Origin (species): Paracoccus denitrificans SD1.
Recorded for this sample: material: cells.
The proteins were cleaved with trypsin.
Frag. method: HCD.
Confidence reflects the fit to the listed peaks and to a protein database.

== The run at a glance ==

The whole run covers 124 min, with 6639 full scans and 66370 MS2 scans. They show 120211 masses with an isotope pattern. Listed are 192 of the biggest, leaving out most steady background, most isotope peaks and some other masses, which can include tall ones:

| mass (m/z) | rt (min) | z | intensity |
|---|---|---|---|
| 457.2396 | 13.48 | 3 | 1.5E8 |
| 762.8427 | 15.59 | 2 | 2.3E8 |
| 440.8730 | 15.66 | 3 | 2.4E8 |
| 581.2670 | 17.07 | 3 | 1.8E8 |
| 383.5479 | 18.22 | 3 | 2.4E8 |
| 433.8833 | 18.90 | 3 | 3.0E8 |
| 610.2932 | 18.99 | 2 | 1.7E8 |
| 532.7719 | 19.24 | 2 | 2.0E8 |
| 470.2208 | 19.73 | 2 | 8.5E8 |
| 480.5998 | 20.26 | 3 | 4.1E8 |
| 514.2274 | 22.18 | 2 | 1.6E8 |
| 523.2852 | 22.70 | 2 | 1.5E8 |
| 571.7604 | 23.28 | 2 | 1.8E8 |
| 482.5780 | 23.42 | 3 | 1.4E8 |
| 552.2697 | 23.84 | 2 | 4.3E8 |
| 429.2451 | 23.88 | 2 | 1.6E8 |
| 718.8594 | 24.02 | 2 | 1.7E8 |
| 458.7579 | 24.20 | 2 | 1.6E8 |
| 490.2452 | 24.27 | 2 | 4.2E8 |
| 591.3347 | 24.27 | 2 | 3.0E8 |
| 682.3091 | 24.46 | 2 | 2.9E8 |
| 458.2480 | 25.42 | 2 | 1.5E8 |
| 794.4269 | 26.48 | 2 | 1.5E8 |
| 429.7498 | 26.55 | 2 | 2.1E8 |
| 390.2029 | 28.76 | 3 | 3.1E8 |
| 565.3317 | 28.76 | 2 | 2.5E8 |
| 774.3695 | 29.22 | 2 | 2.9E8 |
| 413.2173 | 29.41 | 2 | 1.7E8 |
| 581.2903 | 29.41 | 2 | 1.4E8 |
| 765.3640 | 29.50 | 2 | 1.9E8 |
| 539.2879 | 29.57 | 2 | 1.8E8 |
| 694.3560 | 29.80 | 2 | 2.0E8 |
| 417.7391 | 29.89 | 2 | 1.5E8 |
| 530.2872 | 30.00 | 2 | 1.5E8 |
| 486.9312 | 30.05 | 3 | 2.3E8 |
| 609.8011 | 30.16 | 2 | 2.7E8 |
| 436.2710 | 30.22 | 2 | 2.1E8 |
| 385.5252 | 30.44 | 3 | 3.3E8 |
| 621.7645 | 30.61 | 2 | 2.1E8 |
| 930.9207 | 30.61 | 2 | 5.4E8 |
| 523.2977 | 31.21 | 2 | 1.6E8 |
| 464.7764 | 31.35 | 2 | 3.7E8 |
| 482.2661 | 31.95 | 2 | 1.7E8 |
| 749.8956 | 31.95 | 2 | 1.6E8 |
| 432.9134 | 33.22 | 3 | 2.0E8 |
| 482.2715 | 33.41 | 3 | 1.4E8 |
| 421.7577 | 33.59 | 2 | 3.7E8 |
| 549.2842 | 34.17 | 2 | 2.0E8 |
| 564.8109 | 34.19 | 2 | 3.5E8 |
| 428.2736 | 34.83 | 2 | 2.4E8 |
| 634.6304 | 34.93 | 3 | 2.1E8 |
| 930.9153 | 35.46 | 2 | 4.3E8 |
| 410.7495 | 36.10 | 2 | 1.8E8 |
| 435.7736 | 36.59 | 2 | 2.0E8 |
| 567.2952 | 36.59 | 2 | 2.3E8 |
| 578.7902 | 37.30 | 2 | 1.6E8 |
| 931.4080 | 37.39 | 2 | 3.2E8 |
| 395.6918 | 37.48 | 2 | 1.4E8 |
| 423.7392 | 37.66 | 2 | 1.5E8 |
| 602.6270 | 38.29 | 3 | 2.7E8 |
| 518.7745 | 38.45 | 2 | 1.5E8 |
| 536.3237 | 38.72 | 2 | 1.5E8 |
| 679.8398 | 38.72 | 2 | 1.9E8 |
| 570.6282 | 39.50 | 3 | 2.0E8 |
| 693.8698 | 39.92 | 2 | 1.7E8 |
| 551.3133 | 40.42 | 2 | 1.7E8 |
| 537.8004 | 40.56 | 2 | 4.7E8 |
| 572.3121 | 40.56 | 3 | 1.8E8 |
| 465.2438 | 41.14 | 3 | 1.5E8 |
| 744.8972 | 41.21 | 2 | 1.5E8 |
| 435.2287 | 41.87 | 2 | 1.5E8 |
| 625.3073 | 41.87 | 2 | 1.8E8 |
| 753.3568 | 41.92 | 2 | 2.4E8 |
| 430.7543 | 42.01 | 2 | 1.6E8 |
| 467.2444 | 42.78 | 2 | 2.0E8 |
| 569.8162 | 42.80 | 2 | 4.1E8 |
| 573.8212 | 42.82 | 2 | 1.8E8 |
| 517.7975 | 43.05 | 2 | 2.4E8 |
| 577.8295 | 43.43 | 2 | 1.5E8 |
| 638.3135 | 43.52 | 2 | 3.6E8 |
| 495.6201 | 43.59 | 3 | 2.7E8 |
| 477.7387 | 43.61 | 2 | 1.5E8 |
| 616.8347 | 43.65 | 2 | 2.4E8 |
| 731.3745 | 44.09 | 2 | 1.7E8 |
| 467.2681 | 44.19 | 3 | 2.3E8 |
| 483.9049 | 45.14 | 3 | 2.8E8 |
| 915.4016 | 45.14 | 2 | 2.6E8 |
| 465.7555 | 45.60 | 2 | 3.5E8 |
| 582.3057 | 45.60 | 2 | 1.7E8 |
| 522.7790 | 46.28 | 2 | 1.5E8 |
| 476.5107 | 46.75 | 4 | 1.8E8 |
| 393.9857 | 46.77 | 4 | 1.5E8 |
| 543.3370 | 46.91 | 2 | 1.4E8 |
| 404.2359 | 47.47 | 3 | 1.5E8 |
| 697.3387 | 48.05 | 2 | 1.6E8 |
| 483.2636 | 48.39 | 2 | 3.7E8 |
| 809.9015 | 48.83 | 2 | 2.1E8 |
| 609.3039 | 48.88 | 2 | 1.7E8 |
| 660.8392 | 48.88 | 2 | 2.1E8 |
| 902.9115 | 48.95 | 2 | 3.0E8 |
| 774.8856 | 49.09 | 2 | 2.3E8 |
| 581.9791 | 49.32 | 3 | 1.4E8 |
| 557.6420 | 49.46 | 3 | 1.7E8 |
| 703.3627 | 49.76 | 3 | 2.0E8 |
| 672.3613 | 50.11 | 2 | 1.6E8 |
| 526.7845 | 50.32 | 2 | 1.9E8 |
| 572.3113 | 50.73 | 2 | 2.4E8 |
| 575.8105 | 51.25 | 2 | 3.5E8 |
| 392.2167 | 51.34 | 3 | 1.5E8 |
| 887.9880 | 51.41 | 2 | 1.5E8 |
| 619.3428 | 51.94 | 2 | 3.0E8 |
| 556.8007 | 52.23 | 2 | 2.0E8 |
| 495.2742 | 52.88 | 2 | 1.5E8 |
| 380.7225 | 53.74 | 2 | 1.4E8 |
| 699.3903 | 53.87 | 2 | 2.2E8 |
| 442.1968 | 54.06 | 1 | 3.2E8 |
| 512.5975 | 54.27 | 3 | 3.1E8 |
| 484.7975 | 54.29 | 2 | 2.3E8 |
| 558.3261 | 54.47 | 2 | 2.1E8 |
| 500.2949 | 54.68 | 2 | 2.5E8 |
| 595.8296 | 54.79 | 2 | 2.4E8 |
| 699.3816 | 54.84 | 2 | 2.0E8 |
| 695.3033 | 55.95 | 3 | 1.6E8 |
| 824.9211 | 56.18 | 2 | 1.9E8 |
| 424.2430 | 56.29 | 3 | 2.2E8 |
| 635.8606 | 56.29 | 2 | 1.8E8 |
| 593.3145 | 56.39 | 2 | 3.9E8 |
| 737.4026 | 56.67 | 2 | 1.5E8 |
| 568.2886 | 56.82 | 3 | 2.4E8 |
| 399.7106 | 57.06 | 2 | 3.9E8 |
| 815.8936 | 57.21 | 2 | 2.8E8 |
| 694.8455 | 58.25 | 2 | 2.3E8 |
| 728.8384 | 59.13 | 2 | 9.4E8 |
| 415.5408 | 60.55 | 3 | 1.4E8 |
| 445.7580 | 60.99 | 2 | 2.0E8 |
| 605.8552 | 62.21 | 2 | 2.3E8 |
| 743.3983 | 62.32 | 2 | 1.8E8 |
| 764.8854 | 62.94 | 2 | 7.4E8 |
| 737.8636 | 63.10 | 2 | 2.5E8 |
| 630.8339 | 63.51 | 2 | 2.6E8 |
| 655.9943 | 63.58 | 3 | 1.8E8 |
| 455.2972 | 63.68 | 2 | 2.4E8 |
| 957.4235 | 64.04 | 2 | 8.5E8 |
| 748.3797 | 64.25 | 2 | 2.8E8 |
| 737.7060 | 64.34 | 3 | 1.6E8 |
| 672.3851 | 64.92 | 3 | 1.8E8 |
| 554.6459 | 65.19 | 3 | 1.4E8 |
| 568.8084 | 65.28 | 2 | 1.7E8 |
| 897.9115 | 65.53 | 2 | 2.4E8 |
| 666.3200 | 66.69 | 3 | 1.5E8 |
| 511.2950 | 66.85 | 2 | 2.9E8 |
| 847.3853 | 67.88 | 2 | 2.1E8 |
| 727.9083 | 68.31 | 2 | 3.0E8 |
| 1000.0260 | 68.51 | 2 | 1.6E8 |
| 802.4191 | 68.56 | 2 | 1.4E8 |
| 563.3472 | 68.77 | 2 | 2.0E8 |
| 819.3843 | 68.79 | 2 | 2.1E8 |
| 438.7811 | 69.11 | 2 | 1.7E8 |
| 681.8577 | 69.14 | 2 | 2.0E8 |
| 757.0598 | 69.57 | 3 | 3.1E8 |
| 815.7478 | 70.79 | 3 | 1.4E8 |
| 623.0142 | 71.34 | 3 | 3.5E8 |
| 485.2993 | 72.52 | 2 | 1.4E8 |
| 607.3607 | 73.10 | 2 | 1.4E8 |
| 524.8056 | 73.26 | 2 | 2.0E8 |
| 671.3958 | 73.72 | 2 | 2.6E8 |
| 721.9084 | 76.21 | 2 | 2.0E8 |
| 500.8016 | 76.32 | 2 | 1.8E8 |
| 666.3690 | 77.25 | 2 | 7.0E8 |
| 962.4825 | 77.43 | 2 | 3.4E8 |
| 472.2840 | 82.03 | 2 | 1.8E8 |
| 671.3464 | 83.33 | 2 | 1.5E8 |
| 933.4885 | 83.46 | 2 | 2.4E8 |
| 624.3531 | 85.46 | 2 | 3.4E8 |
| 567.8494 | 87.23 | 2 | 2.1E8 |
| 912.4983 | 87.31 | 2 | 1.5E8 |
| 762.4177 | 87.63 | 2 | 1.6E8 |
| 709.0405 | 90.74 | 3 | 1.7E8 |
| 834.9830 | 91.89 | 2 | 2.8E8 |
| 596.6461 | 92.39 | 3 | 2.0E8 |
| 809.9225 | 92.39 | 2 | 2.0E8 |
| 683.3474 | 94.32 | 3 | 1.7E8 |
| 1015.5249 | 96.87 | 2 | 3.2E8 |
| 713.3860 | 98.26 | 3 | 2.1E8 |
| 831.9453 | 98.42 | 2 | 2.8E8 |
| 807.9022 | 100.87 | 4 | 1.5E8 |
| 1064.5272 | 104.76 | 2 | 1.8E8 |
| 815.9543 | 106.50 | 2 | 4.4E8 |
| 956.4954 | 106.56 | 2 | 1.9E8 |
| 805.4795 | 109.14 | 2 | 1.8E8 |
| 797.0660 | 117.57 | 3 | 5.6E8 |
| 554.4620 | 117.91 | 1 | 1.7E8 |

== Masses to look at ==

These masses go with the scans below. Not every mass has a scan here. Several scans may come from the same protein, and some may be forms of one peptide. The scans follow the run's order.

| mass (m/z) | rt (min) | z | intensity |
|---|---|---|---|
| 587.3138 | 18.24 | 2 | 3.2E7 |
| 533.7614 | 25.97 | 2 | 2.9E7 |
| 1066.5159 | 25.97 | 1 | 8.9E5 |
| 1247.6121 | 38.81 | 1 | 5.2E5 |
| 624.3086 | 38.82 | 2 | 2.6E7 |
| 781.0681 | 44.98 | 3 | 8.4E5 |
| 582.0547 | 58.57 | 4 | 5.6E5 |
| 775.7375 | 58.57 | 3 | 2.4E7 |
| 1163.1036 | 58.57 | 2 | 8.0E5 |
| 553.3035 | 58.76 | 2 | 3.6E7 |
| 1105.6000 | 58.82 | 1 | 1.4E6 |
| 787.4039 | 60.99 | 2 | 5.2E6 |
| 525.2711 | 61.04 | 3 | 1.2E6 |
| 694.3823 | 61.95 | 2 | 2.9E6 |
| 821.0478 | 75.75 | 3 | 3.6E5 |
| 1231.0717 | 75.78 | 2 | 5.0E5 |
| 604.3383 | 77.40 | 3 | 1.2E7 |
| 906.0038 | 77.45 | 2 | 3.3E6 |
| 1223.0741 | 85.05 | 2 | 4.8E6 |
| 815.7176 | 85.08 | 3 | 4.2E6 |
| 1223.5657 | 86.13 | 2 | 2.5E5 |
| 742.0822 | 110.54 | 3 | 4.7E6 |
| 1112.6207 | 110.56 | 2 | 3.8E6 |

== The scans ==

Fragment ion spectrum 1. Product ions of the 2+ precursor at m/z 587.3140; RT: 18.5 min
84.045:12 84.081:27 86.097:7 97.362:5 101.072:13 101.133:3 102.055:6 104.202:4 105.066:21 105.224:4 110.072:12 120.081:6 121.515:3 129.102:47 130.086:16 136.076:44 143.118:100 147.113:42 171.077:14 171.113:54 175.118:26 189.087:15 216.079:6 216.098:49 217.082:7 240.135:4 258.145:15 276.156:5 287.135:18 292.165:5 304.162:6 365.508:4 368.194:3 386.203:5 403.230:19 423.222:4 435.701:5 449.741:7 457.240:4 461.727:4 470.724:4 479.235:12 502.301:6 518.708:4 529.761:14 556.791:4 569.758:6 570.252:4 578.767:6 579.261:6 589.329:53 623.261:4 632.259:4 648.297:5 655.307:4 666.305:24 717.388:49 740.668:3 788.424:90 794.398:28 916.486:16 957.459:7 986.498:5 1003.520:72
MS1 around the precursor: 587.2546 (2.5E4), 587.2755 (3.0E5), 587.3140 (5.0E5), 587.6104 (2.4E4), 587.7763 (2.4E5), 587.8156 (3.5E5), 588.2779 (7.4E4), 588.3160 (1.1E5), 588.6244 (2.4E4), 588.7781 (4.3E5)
Ion assignments:
175.118: y1 +R
304.162: y2 +E
403.230: y3 +V
502.301: y4 +V
589.329: y5 +S
717.388: y6 +Q
788.424: y7 +A
916.486: y8 +Q
1003.520: y9 +S
171.113: b2 +AV
258.145: b3 +S
386.203: b4 +Q
457.240: b5 +A
287.135: y2-NH3
449.741: y8-H2O(2+)
986.498: y9-NH3
240.135: b3-H2O
368.194: b4-H2O
655.307: b7-NH3
143.118: a2
216.098: internal-SQ
84.045: Imm-E-H2O
101.072: Imm-Q
102.055: Imm-E
Putative peptide: AVSQAQSVVER
Confidence in the match: high
From: Beta sliding clamp (Pden_2834, A1B5X4)

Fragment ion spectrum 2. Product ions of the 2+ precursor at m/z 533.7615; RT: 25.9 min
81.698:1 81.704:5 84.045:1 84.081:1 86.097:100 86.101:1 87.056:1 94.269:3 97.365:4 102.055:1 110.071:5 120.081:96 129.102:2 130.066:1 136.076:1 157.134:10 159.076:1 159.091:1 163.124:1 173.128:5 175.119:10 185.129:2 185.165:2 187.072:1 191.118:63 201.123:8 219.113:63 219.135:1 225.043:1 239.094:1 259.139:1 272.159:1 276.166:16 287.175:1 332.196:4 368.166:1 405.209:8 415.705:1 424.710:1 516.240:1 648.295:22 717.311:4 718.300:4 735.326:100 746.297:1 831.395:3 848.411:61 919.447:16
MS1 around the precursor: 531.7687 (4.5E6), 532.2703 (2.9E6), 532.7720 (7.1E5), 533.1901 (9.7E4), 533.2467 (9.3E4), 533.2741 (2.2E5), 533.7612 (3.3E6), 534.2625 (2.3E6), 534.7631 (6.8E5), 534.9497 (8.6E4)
Ion assignments:
175.119: y1 +R
276.166: y2 +T
405.209: y3 +E
648.295: y5 +NE
735.326: y6 +S
368.166: y6(2+)
848.411: y7 +I
424.710: y7(2+)
919.447: y8 +A
219.113: b2 +FA
332.196: b3 +I
259.139: y2-NH3
717.311: y6-H2O
718.300: y6-NH3
415.705: y7-H2O(2+)
516.240: b5-NH3
191.118: a2
157.134: internal-AI-CO
173.128: internal-IS-CO
185.129: internal-AI
201.123: internal-IS
272.159: internal-AIS
84.045: Imm-E-H2O
86.097: Imm-L/I
87.056: Imm-N
102.055: Imm-E
120.081: Imm-F
Putative peptide: FAISNEETR
Confidence in the match: high
From: Beta sliding clamp (Pden_2834, A1B5X4)

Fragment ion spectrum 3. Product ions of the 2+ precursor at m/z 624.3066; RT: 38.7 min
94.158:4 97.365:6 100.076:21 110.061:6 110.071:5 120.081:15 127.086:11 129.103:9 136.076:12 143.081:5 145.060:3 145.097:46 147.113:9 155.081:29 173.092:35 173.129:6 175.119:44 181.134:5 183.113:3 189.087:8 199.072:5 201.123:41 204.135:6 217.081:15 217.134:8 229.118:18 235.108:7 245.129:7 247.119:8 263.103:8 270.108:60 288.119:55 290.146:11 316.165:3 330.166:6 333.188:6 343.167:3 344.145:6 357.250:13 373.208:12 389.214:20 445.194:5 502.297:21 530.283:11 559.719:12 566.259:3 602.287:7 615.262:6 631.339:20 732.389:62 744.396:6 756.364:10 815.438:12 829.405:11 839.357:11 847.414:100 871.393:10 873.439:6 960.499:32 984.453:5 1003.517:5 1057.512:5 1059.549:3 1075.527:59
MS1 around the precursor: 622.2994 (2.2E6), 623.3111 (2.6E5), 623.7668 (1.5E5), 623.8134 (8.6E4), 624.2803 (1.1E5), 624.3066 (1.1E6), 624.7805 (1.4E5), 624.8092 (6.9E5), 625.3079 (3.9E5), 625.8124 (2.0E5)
Ion assignments:
175.119: y1 +R
290.146: y2 +D
389.214: y3 +V
502.297: y4 +I
631.339: y5 +E
732.389: y6 +T
847.414: y7 +D
960.499: y8 +L
1075.527: y9 +D
173.092: b2 +AT
288.119: b3 +D
829.405: y7-H2O
1057.512: y9-H2O
155.081: b2-H2O
270.108: b3-H2O
145.097: a2
189.087: internal-TD-CO
199.072: internal-TD-H2O
201.123: internal-DL-CO
217.081: internal-TD
229.118: internal-DL
330.166: internal-TDL
344.145: internal-DLD
445.194: internal-TDLD
Putative peptide: ATDLDTEIVDR
Confidence in the match: high
From: Beta sliding clamp (Pden_2834, A1B5X4)

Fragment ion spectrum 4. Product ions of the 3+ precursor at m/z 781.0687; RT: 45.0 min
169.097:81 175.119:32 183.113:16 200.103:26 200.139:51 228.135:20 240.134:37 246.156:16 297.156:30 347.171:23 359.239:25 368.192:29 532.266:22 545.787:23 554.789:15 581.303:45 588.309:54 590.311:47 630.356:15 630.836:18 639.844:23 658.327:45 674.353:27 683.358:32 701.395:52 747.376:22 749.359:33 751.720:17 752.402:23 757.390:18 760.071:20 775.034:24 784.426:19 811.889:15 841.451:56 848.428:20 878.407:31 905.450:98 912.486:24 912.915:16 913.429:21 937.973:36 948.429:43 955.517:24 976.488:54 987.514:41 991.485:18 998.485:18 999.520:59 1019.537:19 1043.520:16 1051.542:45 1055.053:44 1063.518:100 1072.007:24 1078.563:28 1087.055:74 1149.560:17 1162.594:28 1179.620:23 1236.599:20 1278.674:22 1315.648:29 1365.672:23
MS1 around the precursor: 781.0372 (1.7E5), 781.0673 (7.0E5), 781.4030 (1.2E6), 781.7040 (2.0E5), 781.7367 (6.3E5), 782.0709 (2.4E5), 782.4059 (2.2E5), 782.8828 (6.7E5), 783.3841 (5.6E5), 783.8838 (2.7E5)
Ion assignments:
175.119: y1 +R
246.156: y2 +A
359.239: y3 +I
588.309: y5 +ND
701.395: y6 +L
848.428: y7 +M(ox)
905.450: y8 +G
976.488: y9 +A
1063.518: y10 +S
532.266: y10(2+)
1162.594: y11 +V
937.973: y18(2+)
987.514: y19(2+) +V
1051.542: y20(2+) +Q
1087.055: y21(2+) +A
757.390: y22(3+) +P
169.097: b2 +AP
240.134: b3 +A
368.192: b4 +Q
752.402: b7 +VER
1078.563: b11
1179.620: b12 +T
590.311: b12(2+)
1278.674: b13 +V
639.844: b13(2+)
683.358: b14(2+) +S
784.426: y7-CH4SO
841.451: y8-CH4SO
912.486: y9-CH4SO
999.520: y10-CH4SO
1019.537: y20-CH4SO(2+)
1055.053: y21-CH4SO(2+)
581.303: b12-H2O(2+)
630.836: b13-H2O(2+)
674.353: b14-H2O(2+)
200.103: internal-AQ
200.139: internal-QV-CO
228.135: internal-QV
297.156: internal-PAQ
Putative peptide: APAQVERPGATTVSAGM(ox)LNDIAR
Confidence in the match: high
From: Beta sliding clamp (Pden_2834, A1B5X4)

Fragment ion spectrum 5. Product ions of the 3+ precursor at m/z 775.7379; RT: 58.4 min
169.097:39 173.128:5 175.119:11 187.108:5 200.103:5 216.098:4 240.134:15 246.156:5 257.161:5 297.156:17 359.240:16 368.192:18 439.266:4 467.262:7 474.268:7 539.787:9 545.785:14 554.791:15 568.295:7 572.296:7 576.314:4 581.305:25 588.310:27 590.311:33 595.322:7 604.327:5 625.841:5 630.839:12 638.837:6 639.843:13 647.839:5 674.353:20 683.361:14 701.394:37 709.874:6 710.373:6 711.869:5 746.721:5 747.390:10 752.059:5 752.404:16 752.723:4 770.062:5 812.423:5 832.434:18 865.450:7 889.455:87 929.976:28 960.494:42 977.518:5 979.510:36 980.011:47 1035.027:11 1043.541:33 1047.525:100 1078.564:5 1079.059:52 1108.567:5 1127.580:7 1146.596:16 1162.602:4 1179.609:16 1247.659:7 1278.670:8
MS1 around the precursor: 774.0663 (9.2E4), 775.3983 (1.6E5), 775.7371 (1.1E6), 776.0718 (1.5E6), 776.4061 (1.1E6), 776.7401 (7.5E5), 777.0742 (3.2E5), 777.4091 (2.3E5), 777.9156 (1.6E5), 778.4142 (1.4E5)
Compared with scan 4, the neutral mass is about 15.99 Da lighter. Recurring here: that scan's b13, b13(2+), b14(2+), y1, y2, y3, y5 and y6. Moved by the same mass: that scan's y7 to 832.434, y8 to 889.455, y9 to 960.494, y10 to 1047.525, y11 to 1146.596.
Ion assignments:
175.119: y1 +R
246.156: y2 +A
359.240: y3 +I
474.268: y4 +D
588.310: y5 +N
701.394: y6 +L
832.434: y7 +M
889.455: y8 +G
960.494: y9 +A
1047.525: y10 +S
1146.596: y11 +V
710.373: y14(2+) +ATT
865.450: y17(2+) +RPG
929.976: y18(2+) +E
979.510: y19(2+) +V
1043.541: y20(2+) +Q
1079.059: y21(2+) +A
1127.580: y22(2+) +P
752.059: y22(3+)
169.097: b2 +AP
240.134: b3 +A
368.192: b4 +Q
467.262: b5 +V
752.404: b7 +ER
977.518: b10 +PGA
1078.564: b11 +T
539.787: b11(2+)
1179.609: b12 +T
590.311: b12(2+)
1278.670: b13 +V
639.843: b13(2+)
683.361: b14(2+) +S
747.390: b16(2+) +AG
1035.027: y20-NH3(2+)
581.305: b12-H2O(2+)
630.839: b13-H2O(2+)
674.353: b14-H2O(2+)
709.874: b15-H2O(2+)
439.266: a5
770.062: prec-NH3(3+)
187.108: internal-VS
200.103: internal-AQ
216.098: internal-SAG
297.156: internal-PAQ
980.011: y19(2+) 13C
Putative peptide: APAQVERPGATTVSAGMLNDIAR
Confidence in the match: high
From: Beta sliding clamp (Pden_2834, A1B5X4)

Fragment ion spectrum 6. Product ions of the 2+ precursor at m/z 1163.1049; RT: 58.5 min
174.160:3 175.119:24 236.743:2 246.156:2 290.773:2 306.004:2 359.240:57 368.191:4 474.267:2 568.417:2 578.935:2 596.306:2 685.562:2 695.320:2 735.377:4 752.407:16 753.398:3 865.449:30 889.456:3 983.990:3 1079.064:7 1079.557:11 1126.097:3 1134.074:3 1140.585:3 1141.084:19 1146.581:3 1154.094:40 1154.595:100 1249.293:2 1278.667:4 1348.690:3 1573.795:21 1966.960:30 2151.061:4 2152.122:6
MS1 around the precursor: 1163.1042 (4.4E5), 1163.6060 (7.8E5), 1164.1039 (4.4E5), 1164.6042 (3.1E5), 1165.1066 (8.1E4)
The same neutral mass as scan 5, at another charge and at about the same time. Shared peaks include that scan's y1, y2, y3, y4, y8, y11, y17(2+) and y21(2+).
Ion assignments:
175.119: y1 +R
246.156: y2 +A
359.240: y3 +I
474.267: y4 +D
889.456: y8
1146.581: y11 +VSA
1348.690: y13 +TT
1573.795: y16 +PGA
865.449: y17(2+) +R
1079.064: y21(2+)
368.191: b4
596.306: b6 +VE
752.407: b7 +R
1278.667: b13
1966.960: b20
983.990: b20(2+)
2151.061: b22 +IA
735.377: b7-NH3
1154.094: prec-H2O(2+)
1154.595: prec-NH3(2+)
1079.557: y21(2+) 13C
Putative peptide: APAQVERPGATTVSAGMLNDIAR
Confidence in the match: high
From: Beta sliding clamp (Pden_2834, A1B5X4)

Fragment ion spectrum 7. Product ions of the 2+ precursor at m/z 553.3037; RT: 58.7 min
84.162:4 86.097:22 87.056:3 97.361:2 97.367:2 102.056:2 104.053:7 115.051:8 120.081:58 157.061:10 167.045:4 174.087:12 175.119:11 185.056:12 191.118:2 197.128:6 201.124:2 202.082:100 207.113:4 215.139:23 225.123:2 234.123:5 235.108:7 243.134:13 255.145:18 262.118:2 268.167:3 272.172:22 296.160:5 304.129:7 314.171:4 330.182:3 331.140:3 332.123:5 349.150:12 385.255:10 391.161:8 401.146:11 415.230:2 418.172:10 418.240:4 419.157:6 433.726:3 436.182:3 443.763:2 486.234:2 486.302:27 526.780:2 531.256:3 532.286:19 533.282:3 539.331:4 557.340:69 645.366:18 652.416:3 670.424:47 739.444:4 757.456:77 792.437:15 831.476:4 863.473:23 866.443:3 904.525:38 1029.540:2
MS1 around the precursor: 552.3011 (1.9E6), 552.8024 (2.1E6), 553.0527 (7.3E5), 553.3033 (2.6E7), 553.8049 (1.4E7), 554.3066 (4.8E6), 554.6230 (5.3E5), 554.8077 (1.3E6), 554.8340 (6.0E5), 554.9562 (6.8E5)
Ion assignments:
175.119: y1 +R
272.172: y2 +P
385.255: y3 +L
486.302: y4 +T
557.340: y5 +A
670.424: y6 +L
757.456: y7 +S
904.525: y8 +F
202.082: b2 +SN
349.150: b3 +F
436.182: b4 +S
255.145: y2-NH3
539.331: y5-H2O
652.416: y6-H2O
739.444: y7-H2O
443.763: y8-H2O(2+)
185.056: b2-NH3
331.140: b3-H2O
332.123: b3-NH3
418.172: b4-H2O
419.157: b4-NH3
531.256: b5-H2O
174.087: a2
197.128: internal-TL-H2O
201.124: internal-SL
207.113: internal-FS-CO
215.139: internal-TL
234.123: internal-NF-CO
235.108: internal-FS
262.118: internal-NF
86.097: Imm-L/I
87.056: Imm-N
120.081: Imm-F
Putative peptide: SNFSLATLPR
Confidence in the match: high
From: Beta sliding clamp (Pden_2834, A1B5X4)
Likely also present: ELAFLNSGVR/2 at m/z 553.30, with b2 243.134, b3 314.171, y4 418.240, y5 532.286, y6 645.366, y7 792.437, y8 863.473

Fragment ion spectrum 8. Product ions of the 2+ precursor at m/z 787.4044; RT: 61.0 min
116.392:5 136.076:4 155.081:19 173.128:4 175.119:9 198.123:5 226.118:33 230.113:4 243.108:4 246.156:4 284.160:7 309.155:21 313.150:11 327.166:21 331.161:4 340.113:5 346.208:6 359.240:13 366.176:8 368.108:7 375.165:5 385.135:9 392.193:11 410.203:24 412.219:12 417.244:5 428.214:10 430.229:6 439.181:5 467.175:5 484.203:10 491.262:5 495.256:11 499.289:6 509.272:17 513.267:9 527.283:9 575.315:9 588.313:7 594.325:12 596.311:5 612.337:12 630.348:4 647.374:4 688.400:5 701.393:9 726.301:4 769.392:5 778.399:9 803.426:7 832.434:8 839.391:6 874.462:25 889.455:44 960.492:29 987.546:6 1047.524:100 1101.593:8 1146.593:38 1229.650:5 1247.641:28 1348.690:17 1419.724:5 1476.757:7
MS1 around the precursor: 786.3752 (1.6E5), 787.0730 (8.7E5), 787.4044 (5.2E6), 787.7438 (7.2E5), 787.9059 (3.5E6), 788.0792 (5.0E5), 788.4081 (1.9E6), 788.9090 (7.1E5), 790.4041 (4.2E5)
Relative to scan 5, the neutral mass is about 751.40 Da lighter. Shared peaks include scan 5's y3, y5, y6, y7, y8, y9, y10 and y11. Shifted by that mass: that scan's b10 to 226.118 (b3 here), b11 to 327.166 (b4 here), b12 to 428.214 (b5 here), b13 to 527.283 (b6 here).
Ion assignments:
175.119: y1 +R
246.156: y2 +A
359.240: y3 +I
588.313: y5 +ND
701.393: y6 +L
832.434: y7 +M
889.455: y8 +G
960.492: y9 +A
1047.524: y10 +S
1146.593: y11 +V
1247.641: y12 +T
1348.690: y13 +T
1419.724: y14 +A
1476.757: y15 +G
155.081: b2 +PG
226.118: b3 +A
327.166: b4 +T
428.214: b5 +T
527.283: b6 +V
309.155: b4-H2O
410.203: b5-H2O
509.272: b6-H2O
198.123: a3
499.289: a6
778.399: prec-H2O(2+)
230.113: internal-GAT
331.161: internal-GATT
Putative peptide: PGATTVSAGMLNDIAR
Confidence in the match: high
From: Beta sliding clamp (Pden_2834, A1B5X4)

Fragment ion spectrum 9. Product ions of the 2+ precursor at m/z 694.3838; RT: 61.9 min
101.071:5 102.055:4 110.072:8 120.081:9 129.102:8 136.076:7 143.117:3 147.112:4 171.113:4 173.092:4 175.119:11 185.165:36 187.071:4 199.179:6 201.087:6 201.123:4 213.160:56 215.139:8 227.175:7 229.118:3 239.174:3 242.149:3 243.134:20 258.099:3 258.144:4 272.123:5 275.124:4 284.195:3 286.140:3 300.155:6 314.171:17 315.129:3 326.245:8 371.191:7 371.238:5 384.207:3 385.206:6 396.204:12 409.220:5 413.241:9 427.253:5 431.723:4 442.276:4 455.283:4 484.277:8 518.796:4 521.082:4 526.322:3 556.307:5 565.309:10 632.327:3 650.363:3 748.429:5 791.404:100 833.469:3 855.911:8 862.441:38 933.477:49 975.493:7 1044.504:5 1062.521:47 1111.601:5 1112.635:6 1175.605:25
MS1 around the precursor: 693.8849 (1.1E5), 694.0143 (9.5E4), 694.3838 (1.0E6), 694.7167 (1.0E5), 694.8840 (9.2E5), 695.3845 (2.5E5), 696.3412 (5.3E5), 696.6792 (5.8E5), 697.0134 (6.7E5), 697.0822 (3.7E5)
Ion assignments:
175.119: y1 +R
409.220: y3 +SF
565.309: y5 +GV
791.404: y7 +PE
396.204: y7(2+)
862.441: y8 +A
431.723: y8(2+)
933.477: y9 +A
1062.521: y10 +E
1175.605: y11 +I
213.160: b2 +VL
326.245: b3 +I
455.283: b4 +E
526.322: b5 +A
1044.504: y10-H2O
185.165: a2
173.092: internal-EA-CO
187.071: internal-EG
199.179: internal-LI-CO
201.087: internal-EA
215.139: internal-IE-CO
227.175: internal-LI
243.134: internal-IE
272.123: internal-EAA
286.140: internal-EGV
314.171: internal-IEA
385.206: internal-IEAA
427.253: internal-LIEA
102.055: Imm-E
120.081: Imm-F
Putative peptide: VLIEAAPEGVSFR
Confidence in the match: high
From: Beta sliding clamp (Pden_2834, A1B5X4)

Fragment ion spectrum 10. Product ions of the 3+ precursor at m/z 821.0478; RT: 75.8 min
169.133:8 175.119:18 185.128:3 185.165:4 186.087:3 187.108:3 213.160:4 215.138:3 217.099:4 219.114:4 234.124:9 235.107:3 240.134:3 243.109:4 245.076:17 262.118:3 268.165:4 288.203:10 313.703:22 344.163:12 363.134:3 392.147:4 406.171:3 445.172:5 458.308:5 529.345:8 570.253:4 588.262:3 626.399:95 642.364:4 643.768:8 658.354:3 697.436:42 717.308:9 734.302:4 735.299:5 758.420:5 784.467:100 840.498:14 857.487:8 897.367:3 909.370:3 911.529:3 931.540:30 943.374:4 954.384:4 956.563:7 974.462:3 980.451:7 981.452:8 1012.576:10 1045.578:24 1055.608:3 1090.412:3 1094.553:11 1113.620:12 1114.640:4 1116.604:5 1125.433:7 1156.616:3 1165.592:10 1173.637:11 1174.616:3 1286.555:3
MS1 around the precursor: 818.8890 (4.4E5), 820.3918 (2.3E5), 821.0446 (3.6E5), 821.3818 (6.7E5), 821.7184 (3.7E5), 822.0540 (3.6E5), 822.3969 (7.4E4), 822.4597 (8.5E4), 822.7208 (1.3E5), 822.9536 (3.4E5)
Ion assignments:
175.119: y1 +R
288.203: y2 +L
458.308: y4 +AV
529.345: y5 +A
626.399: y6 +P
313.703: y6(2+)
697.436: y7 +A
784.467: y8 +S
931.540: y9 +F
1045.578: y10 +N
1173.637: y12 +GA
245.076: b2 +ED
392.147: b3 +F
588.262: b5 +PV
735.299: b6 +M(ox)
909.370: b8 +SS
1125.433: b10 +SE
1156.616: y12-NH3
570.253: b5-H2O
185.165: internal-VL-CO
186.087: internal-AN
213.160: internal-VL
217.099: internal-FS-H2O
234.124: internal-NF-CO
235.107: internal-FS
240.134: internal-APA
243.109: internal-GAN
262.118: internal-NF
344.163: internal-PVM(ox)
406.171: internal-YGAN
Putative peptide: EDFPVM(ox)SSSEYGANFSAPAAVLR
Confidence in the match: high
From: Beta sliding clamp (Pden_2834, A1B5X4)
Likely also present: VSVLETTAPQVLLDR/2 at m/z 820.96, with b2 187.108, y7 840.498, y8 911.529, y9 1012.576, y10 1113.620

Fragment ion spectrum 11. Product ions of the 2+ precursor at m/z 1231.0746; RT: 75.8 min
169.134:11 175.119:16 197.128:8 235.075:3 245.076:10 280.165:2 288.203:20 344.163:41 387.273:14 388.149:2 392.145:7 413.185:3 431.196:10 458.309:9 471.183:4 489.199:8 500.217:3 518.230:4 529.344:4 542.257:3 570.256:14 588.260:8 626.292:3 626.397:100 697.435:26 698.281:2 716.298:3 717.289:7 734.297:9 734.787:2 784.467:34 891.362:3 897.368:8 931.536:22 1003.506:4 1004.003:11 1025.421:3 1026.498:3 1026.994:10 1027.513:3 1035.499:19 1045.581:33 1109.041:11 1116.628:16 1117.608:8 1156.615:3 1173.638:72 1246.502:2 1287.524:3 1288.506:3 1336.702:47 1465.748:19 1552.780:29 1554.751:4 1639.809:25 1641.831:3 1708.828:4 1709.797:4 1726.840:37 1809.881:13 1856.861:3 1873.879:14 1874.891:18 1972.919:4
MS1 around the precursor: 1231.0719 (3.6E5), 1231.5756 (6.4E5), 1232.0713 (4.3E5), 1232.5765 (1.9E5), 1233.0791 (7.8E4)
Same neutral mass as scan 10, at another charge and at about the same time. Recurring here: scan 10's y4, y5, y6, y7, y8, y9, y10 and y12.
Ion assignments:
175.119: y1 +R
288.203: y2 +L
387.273: y3 +V
458.309: y4 +A
529.344: y5 +A
626.397: y6 +P
697.435: y7 +A
784.467: y8 +S
931.536: y9 +F
1045.581: y10 +N
1116.628: y11 +A
1173.638: y12 +G
1336.702: y13 +Y
1465.748: y14 +E
1552.780: y15 +S
1639.809: y16 +S
1726.840: y17 +S
1873.879: y18 +M(ox)
1035.499: y20(2+) +PV
1109.041: y21(2+) +F
245.076: b2 +ED
392.145: b3 +F
489.199: b4 +P
588.260: b5 +V
1288.506: b11
1156.615: y12-NH3
1708.828: y17-H2O
1709.797: y17-NH3
1809.881: y18-CH4SO
1856.861: y18-NH3
1003.506: y20-CH4SO(2+)
1026.498: y20-H2O(2+)
1026.994: y20-NH3(2+)
471.183: b4-H2O
570.256: b5-H2O
717.289: b6-H2O
891.362: b8-H2O
169.134: internal-PV-CO
197.128: internal-PV
235.075: internal-M(ox)S
344.163: internal-PVM(ox)
431.196: internal-PVM(ox)S
518.230: internal-PVM(ox)SS
1874.891: y18 13C
Putative peptide: EDFPVM(ox)SSSEYGANFSAPAAVLR
Confidence in the match: high
From: Beta sliding clamp (Pden_2834, A1B5X4)

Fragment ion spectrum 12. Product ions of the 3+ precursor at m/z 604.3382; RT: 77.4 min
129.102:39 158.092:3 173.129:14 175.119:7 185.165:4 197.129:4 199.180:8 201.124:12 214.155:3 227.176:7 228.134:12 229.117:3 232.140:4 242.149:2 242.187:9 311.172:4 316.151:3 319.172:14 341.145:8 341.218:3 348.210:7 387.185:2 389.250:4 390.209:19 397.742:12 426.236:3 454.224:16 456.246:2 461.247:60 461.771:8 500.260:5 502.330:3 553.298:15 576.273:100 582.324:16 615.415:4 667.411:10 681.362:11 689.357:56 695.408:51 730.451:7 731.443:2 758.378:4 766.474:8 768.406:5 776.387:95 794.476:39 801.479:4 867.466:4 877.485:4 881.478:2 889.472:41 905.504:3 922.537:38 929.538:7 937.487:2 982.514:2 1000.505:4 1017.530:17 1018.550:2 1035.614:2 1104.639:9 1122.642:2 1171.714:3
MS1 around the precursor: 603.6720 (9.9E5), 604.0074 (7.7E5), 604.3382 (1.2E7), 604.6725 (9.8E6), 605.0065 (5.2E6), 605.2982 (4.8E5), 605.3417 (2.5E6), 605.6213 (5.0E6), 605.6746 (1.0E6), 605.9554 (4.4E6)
Ion assignments:
175.119: y1 +R
232.140: y2 +G
319.172: y3 +S
390.209: y4 +A
461.247: y5 +A
576.273: y6 +D
689.357: y7 +L
776.387: y8 +S
889.472: y9 +L
1017.530: y10 +Q
242.187: b2 +KL
582.324: b6
695.408: b7 +L
348.210: b7(2+)
794.476: b8 +V
397.742: b8(2+)
922.537: b9 +Q
461.771: b9(2+)
1035.614: b10 +L
1122.642: b11 +S
158.092: y1-NH3
758.378: y8-H2O
1000.505: y10-NH3
500.260: y10-H2O(2+)
905.504: b9-NH3
1104.639: b11-H2O
667.411: a7
173.129: internal-LS-CO
201.124: internal-LS
214.155: internal-QL-CO
228.134: internal-VQ
229.117: internal-LD
242.149: internal-QL
316.151: internal-SLD
341.145: internal-PDGA
341.218: internal-LVQ
387.185: internal-SLDA
553.298: internal-PDGALV
Putative peptide: KLPDGALVQLSLDAASGR
Confidence in the match: high
From: Beta sliding clamp (Pden_2834, A1B5X4)

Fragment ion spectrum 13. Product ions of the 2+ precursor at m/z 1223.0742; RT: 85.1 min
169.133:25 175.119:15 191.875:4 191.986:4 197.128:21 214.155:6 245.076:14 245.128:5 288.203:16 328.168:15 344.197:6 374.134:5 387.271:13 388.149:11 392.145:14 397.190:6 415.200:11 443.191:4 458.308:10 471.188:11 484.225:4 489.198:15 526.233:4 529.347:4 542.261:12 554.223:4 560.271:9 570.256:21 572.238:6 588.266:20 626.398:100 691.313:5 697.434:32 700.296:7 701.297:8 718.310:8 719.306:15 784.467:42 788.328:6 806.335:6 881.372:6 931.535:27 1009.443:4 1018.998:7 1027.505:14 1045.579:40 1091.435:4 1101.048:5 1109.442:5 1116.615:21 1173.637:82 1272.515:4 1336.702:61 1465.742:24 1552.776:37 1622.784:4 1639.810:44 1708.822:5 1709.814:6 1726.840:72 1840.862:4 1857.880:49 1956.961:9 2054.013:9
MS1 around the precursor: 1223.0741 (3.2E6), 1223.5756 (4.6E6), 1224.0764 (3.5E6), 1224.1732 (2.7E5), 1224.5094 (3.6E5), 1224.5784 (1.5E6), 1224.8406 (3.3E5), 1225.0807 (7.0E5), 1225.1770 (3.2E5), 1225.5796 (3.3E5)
Relative to scan 10, the neutral mass is about 15.99 Da lighter. Recurring here: that scan's y4, y5, y6, y7, y8, y9, y10 and y12. Moved by the same mass: that scan's b6 to 719.306, b10 to 1109.442.
Ion assignments:
175.119: y1 +R
288.203: y2 +L
387.271: y3 +V
458.308: y4 +A
529.347: y5 +A
626.398: y6 +P
697.434: y7 +A
784.467: y8 +S
931.535: y9 +F
1045.579: y10 +N
1116.615: y11 +A
1173.637: y12 +G
1336.702: y13 +Y
1465.742: y14 +E
1552.776: y15 +S
1639.810: y16 +S
1726.840: y17 +S
1857.880: y18 +M
1956.961: y19 +V
2054.013: y20 +P
1027.505: y20(2+)
1101.048: y21(2+) +F
245.076: b2 +ED
392.145: b3 +F
489.198: b4 +P
588.266: b5 +V
719.306: b6 +M
806.335: b7 +S
1109.442: b10 +SSE
1272.515: b11 +Y
1622.784: y16-NH3
1708.822: y17-H2O
1709.814: y17-NH3
1840.862: y18-NH3
1018.998: y20-NH3(2+)
374.134: b3-H2O
471.188: b4-H2O
570.256: b5-H2O
701.297: b6-H2O
788.328: b7-H2O
1091.435: b10-H2O
560.271: a5
691.313: a6
169.133: internal-PV-CO
197.128: internal-PV
245.128: internal-FP
328.168: internal-PVM
344.197: internal-FPV
415.200: internal-PVMS
Putative peptide: EDFPVMSSSEYGANFSAPAAVLR
Confidence in the match: high
From: Beta sliding clamp (Pden_2834, A1B5X4)

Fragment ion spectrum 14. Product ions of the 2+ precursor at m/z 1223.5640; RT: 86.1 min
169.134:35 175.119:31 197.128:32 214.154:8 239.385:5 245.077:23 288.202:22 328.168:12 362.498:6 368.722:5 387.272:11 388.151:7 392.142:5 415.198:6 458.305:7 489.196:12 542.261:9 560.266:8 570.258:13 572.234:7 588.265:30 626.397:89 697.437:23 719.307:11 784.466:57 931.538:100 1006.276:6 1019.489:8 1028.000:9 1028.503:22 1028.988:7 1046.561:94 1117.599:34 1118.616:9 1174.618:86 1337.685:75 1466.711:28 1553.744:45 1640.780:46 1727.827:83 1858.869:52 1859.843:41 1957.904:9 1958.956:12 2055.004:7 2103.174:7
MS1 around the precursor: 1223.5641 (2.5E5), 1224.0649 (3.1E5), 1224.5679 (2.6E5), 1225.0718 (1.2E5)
Relative to scan 13, this peptide measures about 0.98 Da heavier. Shared peaks include scan 13's y1, y2, y3, y4, y6, y7, y8 and y9. Moved by the same mass: scan 13's y10 to 1046.561, y11 to 1117.599, y12 to 1174.618, y13 to 1337.685, y14 to 1466.711.
Ion assignments:
175.119: y1 +R
288.202: y2 +L
387.272: y3 +V
458.305: y4 +A
626.397: y6 +PA
697.437: y7 +A
784.466: y8 +S
931.538: y9 +F
1046.561: y10 +N(deam)
1117.599: y11 +A
1174.618: y12 +G
1337.685: y13 +Y
1466.711: y14 +E
1553.744: y15 +S
1640.780: y16 +S
1727.827: y17 +S
1858.869: y18 +M
1957.904: y19 +V
2055.004: y20 +P
1028.000: y20(2+)
245.077: b2 +ED
392.142: b3 +F
489.196: b4 +P
588.265: b5 +V
719.307: b6 +M
1019.489: y20-NH3(2+)
570.258: b5-H2O
169.134: internal-PV-CO
197.128: internal-PV
328.168: internal-PVM
415.198: internal-PVMS
1028.503: y20(2+) 13C
Putative peptide: EDFPVMSSSEYGAN(deam)FSAPAAVLR
Confidence in the match: high
From: Beta sliding clamp (Pden_2834, A1B5X4)

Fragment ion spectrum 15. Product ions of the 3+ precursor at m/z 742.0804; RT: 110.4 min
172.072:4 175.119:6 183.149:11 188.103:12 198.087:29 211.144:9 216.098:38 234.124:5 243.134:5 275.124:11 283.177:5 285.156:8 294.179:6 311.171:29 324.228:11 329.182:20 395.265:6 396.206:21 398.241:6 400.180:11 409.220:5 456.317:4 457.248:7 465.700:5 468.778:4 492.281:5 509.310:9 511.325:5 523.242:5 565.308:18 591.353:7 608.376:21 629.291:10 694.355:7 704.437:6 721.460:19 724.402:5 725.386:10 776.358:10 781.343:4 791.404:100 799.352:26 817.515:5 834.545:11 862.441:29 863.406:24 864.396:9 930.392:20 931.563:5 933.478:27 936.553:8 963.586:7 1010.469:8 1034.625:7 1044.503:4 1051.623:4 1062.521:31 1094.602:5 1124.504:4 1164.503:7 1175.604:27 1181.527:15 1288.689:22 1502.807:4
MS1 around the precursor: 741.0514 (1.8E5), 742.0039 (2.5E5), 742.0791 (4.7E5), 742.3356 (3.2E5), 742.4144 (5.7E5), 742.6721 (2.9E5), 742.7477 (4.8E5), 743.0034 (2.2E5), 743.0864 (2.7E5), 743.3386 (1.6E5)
Relative to scan 9, the neutral mass is about 836.47 Da heavier. The peaks in common include scan 9's y3, y5, y7, y7(2+), y8, y9, y10 and y11.
Ion assignments:
175.119: y1 +R
409.220: y3 +SF
565.308: y5 +GV
694.355: y6 +E
791.404: y7 +P
396.206: y7(2+)
862.441: y8 +A
933.478: y9 +A
1062.521: y10 +E
1175.604: y11 +I
1288.689: y12 +L
216.098: b2 +NT
329.182: b3 +I
936.553: b9
1044.503: y10-H2O
198.087: b2-H2O
311.171: b3-H2O
188.103: a2
183.149: internal-IP-CO
211.144: internal-IP
243.134: internal-IE
285.156: internal-ANV
324.228: internal-IPI
395.265: internal-PILA
398.241: internal-LANV
509.310: internal-PILAN
608.376: internal-PILANV
Putative peptide: NTIPILANVLIEAAPEGVSFR
Confidence in the match: high
From: Beta sliding clamp (Pden_2834, A1B5X4)
Likely also present: HHTFFEMLGNFSFGDYFK/3 at m/z 742.00, with b2 275.124, y2 294.179, b4 523.242, y5 629.291, y6 776.358, b6 799.352, b7 930.392, y9 1124.504, y10 1181.527

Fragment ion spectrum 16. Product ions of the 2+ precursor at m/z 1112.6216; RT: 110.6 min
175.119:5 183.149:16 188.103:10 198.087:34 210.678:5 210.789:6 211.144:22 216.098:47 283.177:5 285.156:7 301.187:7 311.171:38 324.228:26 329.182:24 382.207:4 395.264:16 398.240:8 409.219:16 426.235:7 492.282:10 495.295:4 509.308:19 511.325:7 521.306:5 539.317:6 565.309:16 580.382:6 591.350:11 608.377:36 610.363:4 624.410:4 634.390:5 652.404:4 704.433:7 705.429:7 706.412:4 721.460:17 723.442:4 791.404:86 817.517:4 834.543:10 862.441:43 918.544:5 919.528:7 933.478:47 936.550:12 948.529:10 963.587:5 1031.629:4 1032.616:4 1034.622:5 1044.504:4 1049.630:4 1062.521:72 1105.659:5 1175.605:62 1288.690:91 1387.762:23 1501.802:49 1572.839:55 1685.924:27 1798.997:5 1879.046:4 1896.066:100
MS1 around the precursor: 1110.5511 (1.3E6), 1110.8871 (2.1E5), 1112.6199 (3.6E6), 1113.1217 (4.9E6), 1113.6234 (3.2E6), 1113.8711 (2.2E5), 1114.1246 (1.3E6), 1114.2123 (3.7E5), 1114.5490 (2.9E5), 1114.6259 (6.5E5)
The same neutral mass as scan 15, in a different charge state and at about the same time. The peaks in common include that scan's y3, y5, y7, y8, y9, y10, y11 and y12.
Ion assignments:
175.119: y1 +R
409.219: y3 +SF
565.309: y5 +GV
791.404: y7 +PE
862.441: y8 +A
933.478: y9 +A
1062.521: y10 +E
1175.605: y11 +I
1288.690: y12 +L
1387.762: y13 +V
1501.802: y14 +N
1572.839: y15 +A
1685.924: y16 +L
1798.997: y17 +I
1896.066: y18 +P
948.529: y18(2+)
216.098: b2 +NT
329.182: b3 +I
426.235: b4 +P
539.317: b5 +I
652.404: b6 +L
723.442: b7 +A
936.550: b9 +NV
1049.630: b10 +L
1044.504: y10-H2O
1879.046: y18-NH3
198.087: b2-H2O
311.171: b3-H2O
521.306: b5-H2O
634.390: b6-H2O
705.429: b7-H2O
706.412: b7-NH3
918.544: b9-H2O
919.528: b9-NH3
1031.629: b10-H2O
1032.616: b10-NH3
188.103: a2
301.187: a3
398.240: a4
511.325: a5
624.410: a6
183.149: internal-IP-CO
211.144: internal-IP
285.156: internal-ANV
324.228: internal-IPI
395.264: internal-PILA
509.308: internal-PILAN
608.377: internal-PILANV
Putative peptide: NTIPILANVLIEAAPEGVSFR
Confidence in the match: high
From: Beta sliding clamp (Pden_2834, A1B5X4)

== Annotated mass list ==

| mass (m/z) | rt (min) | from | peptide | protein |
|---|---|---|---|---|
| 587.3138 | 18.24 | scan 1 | AVSQAQSVVER | Beta sliding clamp (A1B5X4) |
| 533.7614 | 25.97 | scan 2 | FAISNEETR | Beta sliding clamp (A1B5X4) |
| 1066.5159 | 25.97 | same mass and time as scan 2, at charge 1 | FAISNEETR | Beta sliding clamp (A1B5X4) |
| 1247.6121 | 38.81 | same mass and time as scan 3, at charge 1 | ATDLDTEIVDR | Beta sliding clamp (A1B5X4) |
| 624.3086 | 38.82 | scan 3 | ATDLDTEIVDR | Beta sliding clamp (A1B5X4) |
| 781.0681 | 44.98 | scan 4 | APAQVERPGATTVSAGM(ox)LNDIAR | Beta sliding clamp (A1B5X4) |
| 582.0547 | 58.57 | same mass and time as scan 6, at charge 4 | APAQVERPGATTVSAGMLNDIAR | Beta sliding clamp (A1B5X4) |
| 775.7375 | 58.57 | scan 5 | APAQVERPGATTVSAGMLNDIAR | Beta sliding clamp (A1B5X4) |
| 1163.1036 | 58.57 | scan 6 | APAQVERPGATTVSAGMLNDIAR | Beta sliding clamp (A1B5X4) |
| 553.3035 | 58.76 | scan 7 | SNFSLATLPR | Beta sliding clamp (A1B5X4) |
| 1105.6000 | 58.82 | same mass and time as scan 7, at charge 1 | SNFSLATLPR | Beta sliding clamp (A1B5X4) |
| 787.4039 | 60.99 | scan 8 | PGATTVSAGMLNDIAR | Beta sliding clamp (A1B5X4) |
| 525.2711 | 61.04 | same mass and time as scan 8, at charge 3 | PGATTVSAGMLNDIAR | Beta sliding clamp (A1B5X4) |
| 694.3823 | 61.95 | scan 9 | VLIEAAPEGVSFR | Beta sliding clamp (A1B5X4) |
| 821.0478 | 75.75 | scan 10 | EDFPVM(ox)SSSEYGANFSAPAAVLR | Beta sliding clamp (A1B5X4) |
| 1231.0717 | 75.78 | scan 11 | EDFPVM(ox)SSSEYGANFSAPAAVLR | Beta sliding clamp (A1B5X4) |
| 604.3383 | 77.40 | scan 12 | KLPDGALVQLSLDAASGR | Beta sliding clamp (A1B5X4) |
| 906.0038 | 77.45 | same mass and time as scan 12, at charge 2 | KLPDGALVQLSLDAASGR | Beta sliding clamp (A1B5X4) |
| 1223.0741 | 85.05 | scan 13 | EDFPVMSSSEYGANFSAPAAVLR | Beta sliding clamp (A1B5X4) |
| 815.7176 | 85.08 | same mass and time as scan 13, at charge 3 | EDFPVMSSSEYGANFSAPAAVLR | Beta sliding clamp (A1B5X4) |
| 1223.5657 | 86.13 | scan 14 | EDFPVMSSSEYGAN(deam)FSAPAAVLR | Beta sliding clamp (A1B5X4) |
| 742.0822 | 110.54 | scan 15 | NTIPILANVLIEAAPEGVSFR | Beta sliding clamp (A1B5X4) |
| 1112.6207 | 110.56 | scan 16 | NTIPILANVLIEAAPEGVSFR | Beta sliding clamp (A1B5X4) |

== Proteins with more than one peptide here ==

- Scans 1, 2, 3, 4, 5, 6, 7, 8, 9, 10, 11, 12, 13, 14, 15 and 16: 10 peptides of Beta sliding clamp (Pden_2834, A1B5X4). These scans cover residues 13-23, 25-97, 105-137 and 145-153 of its 372 residues.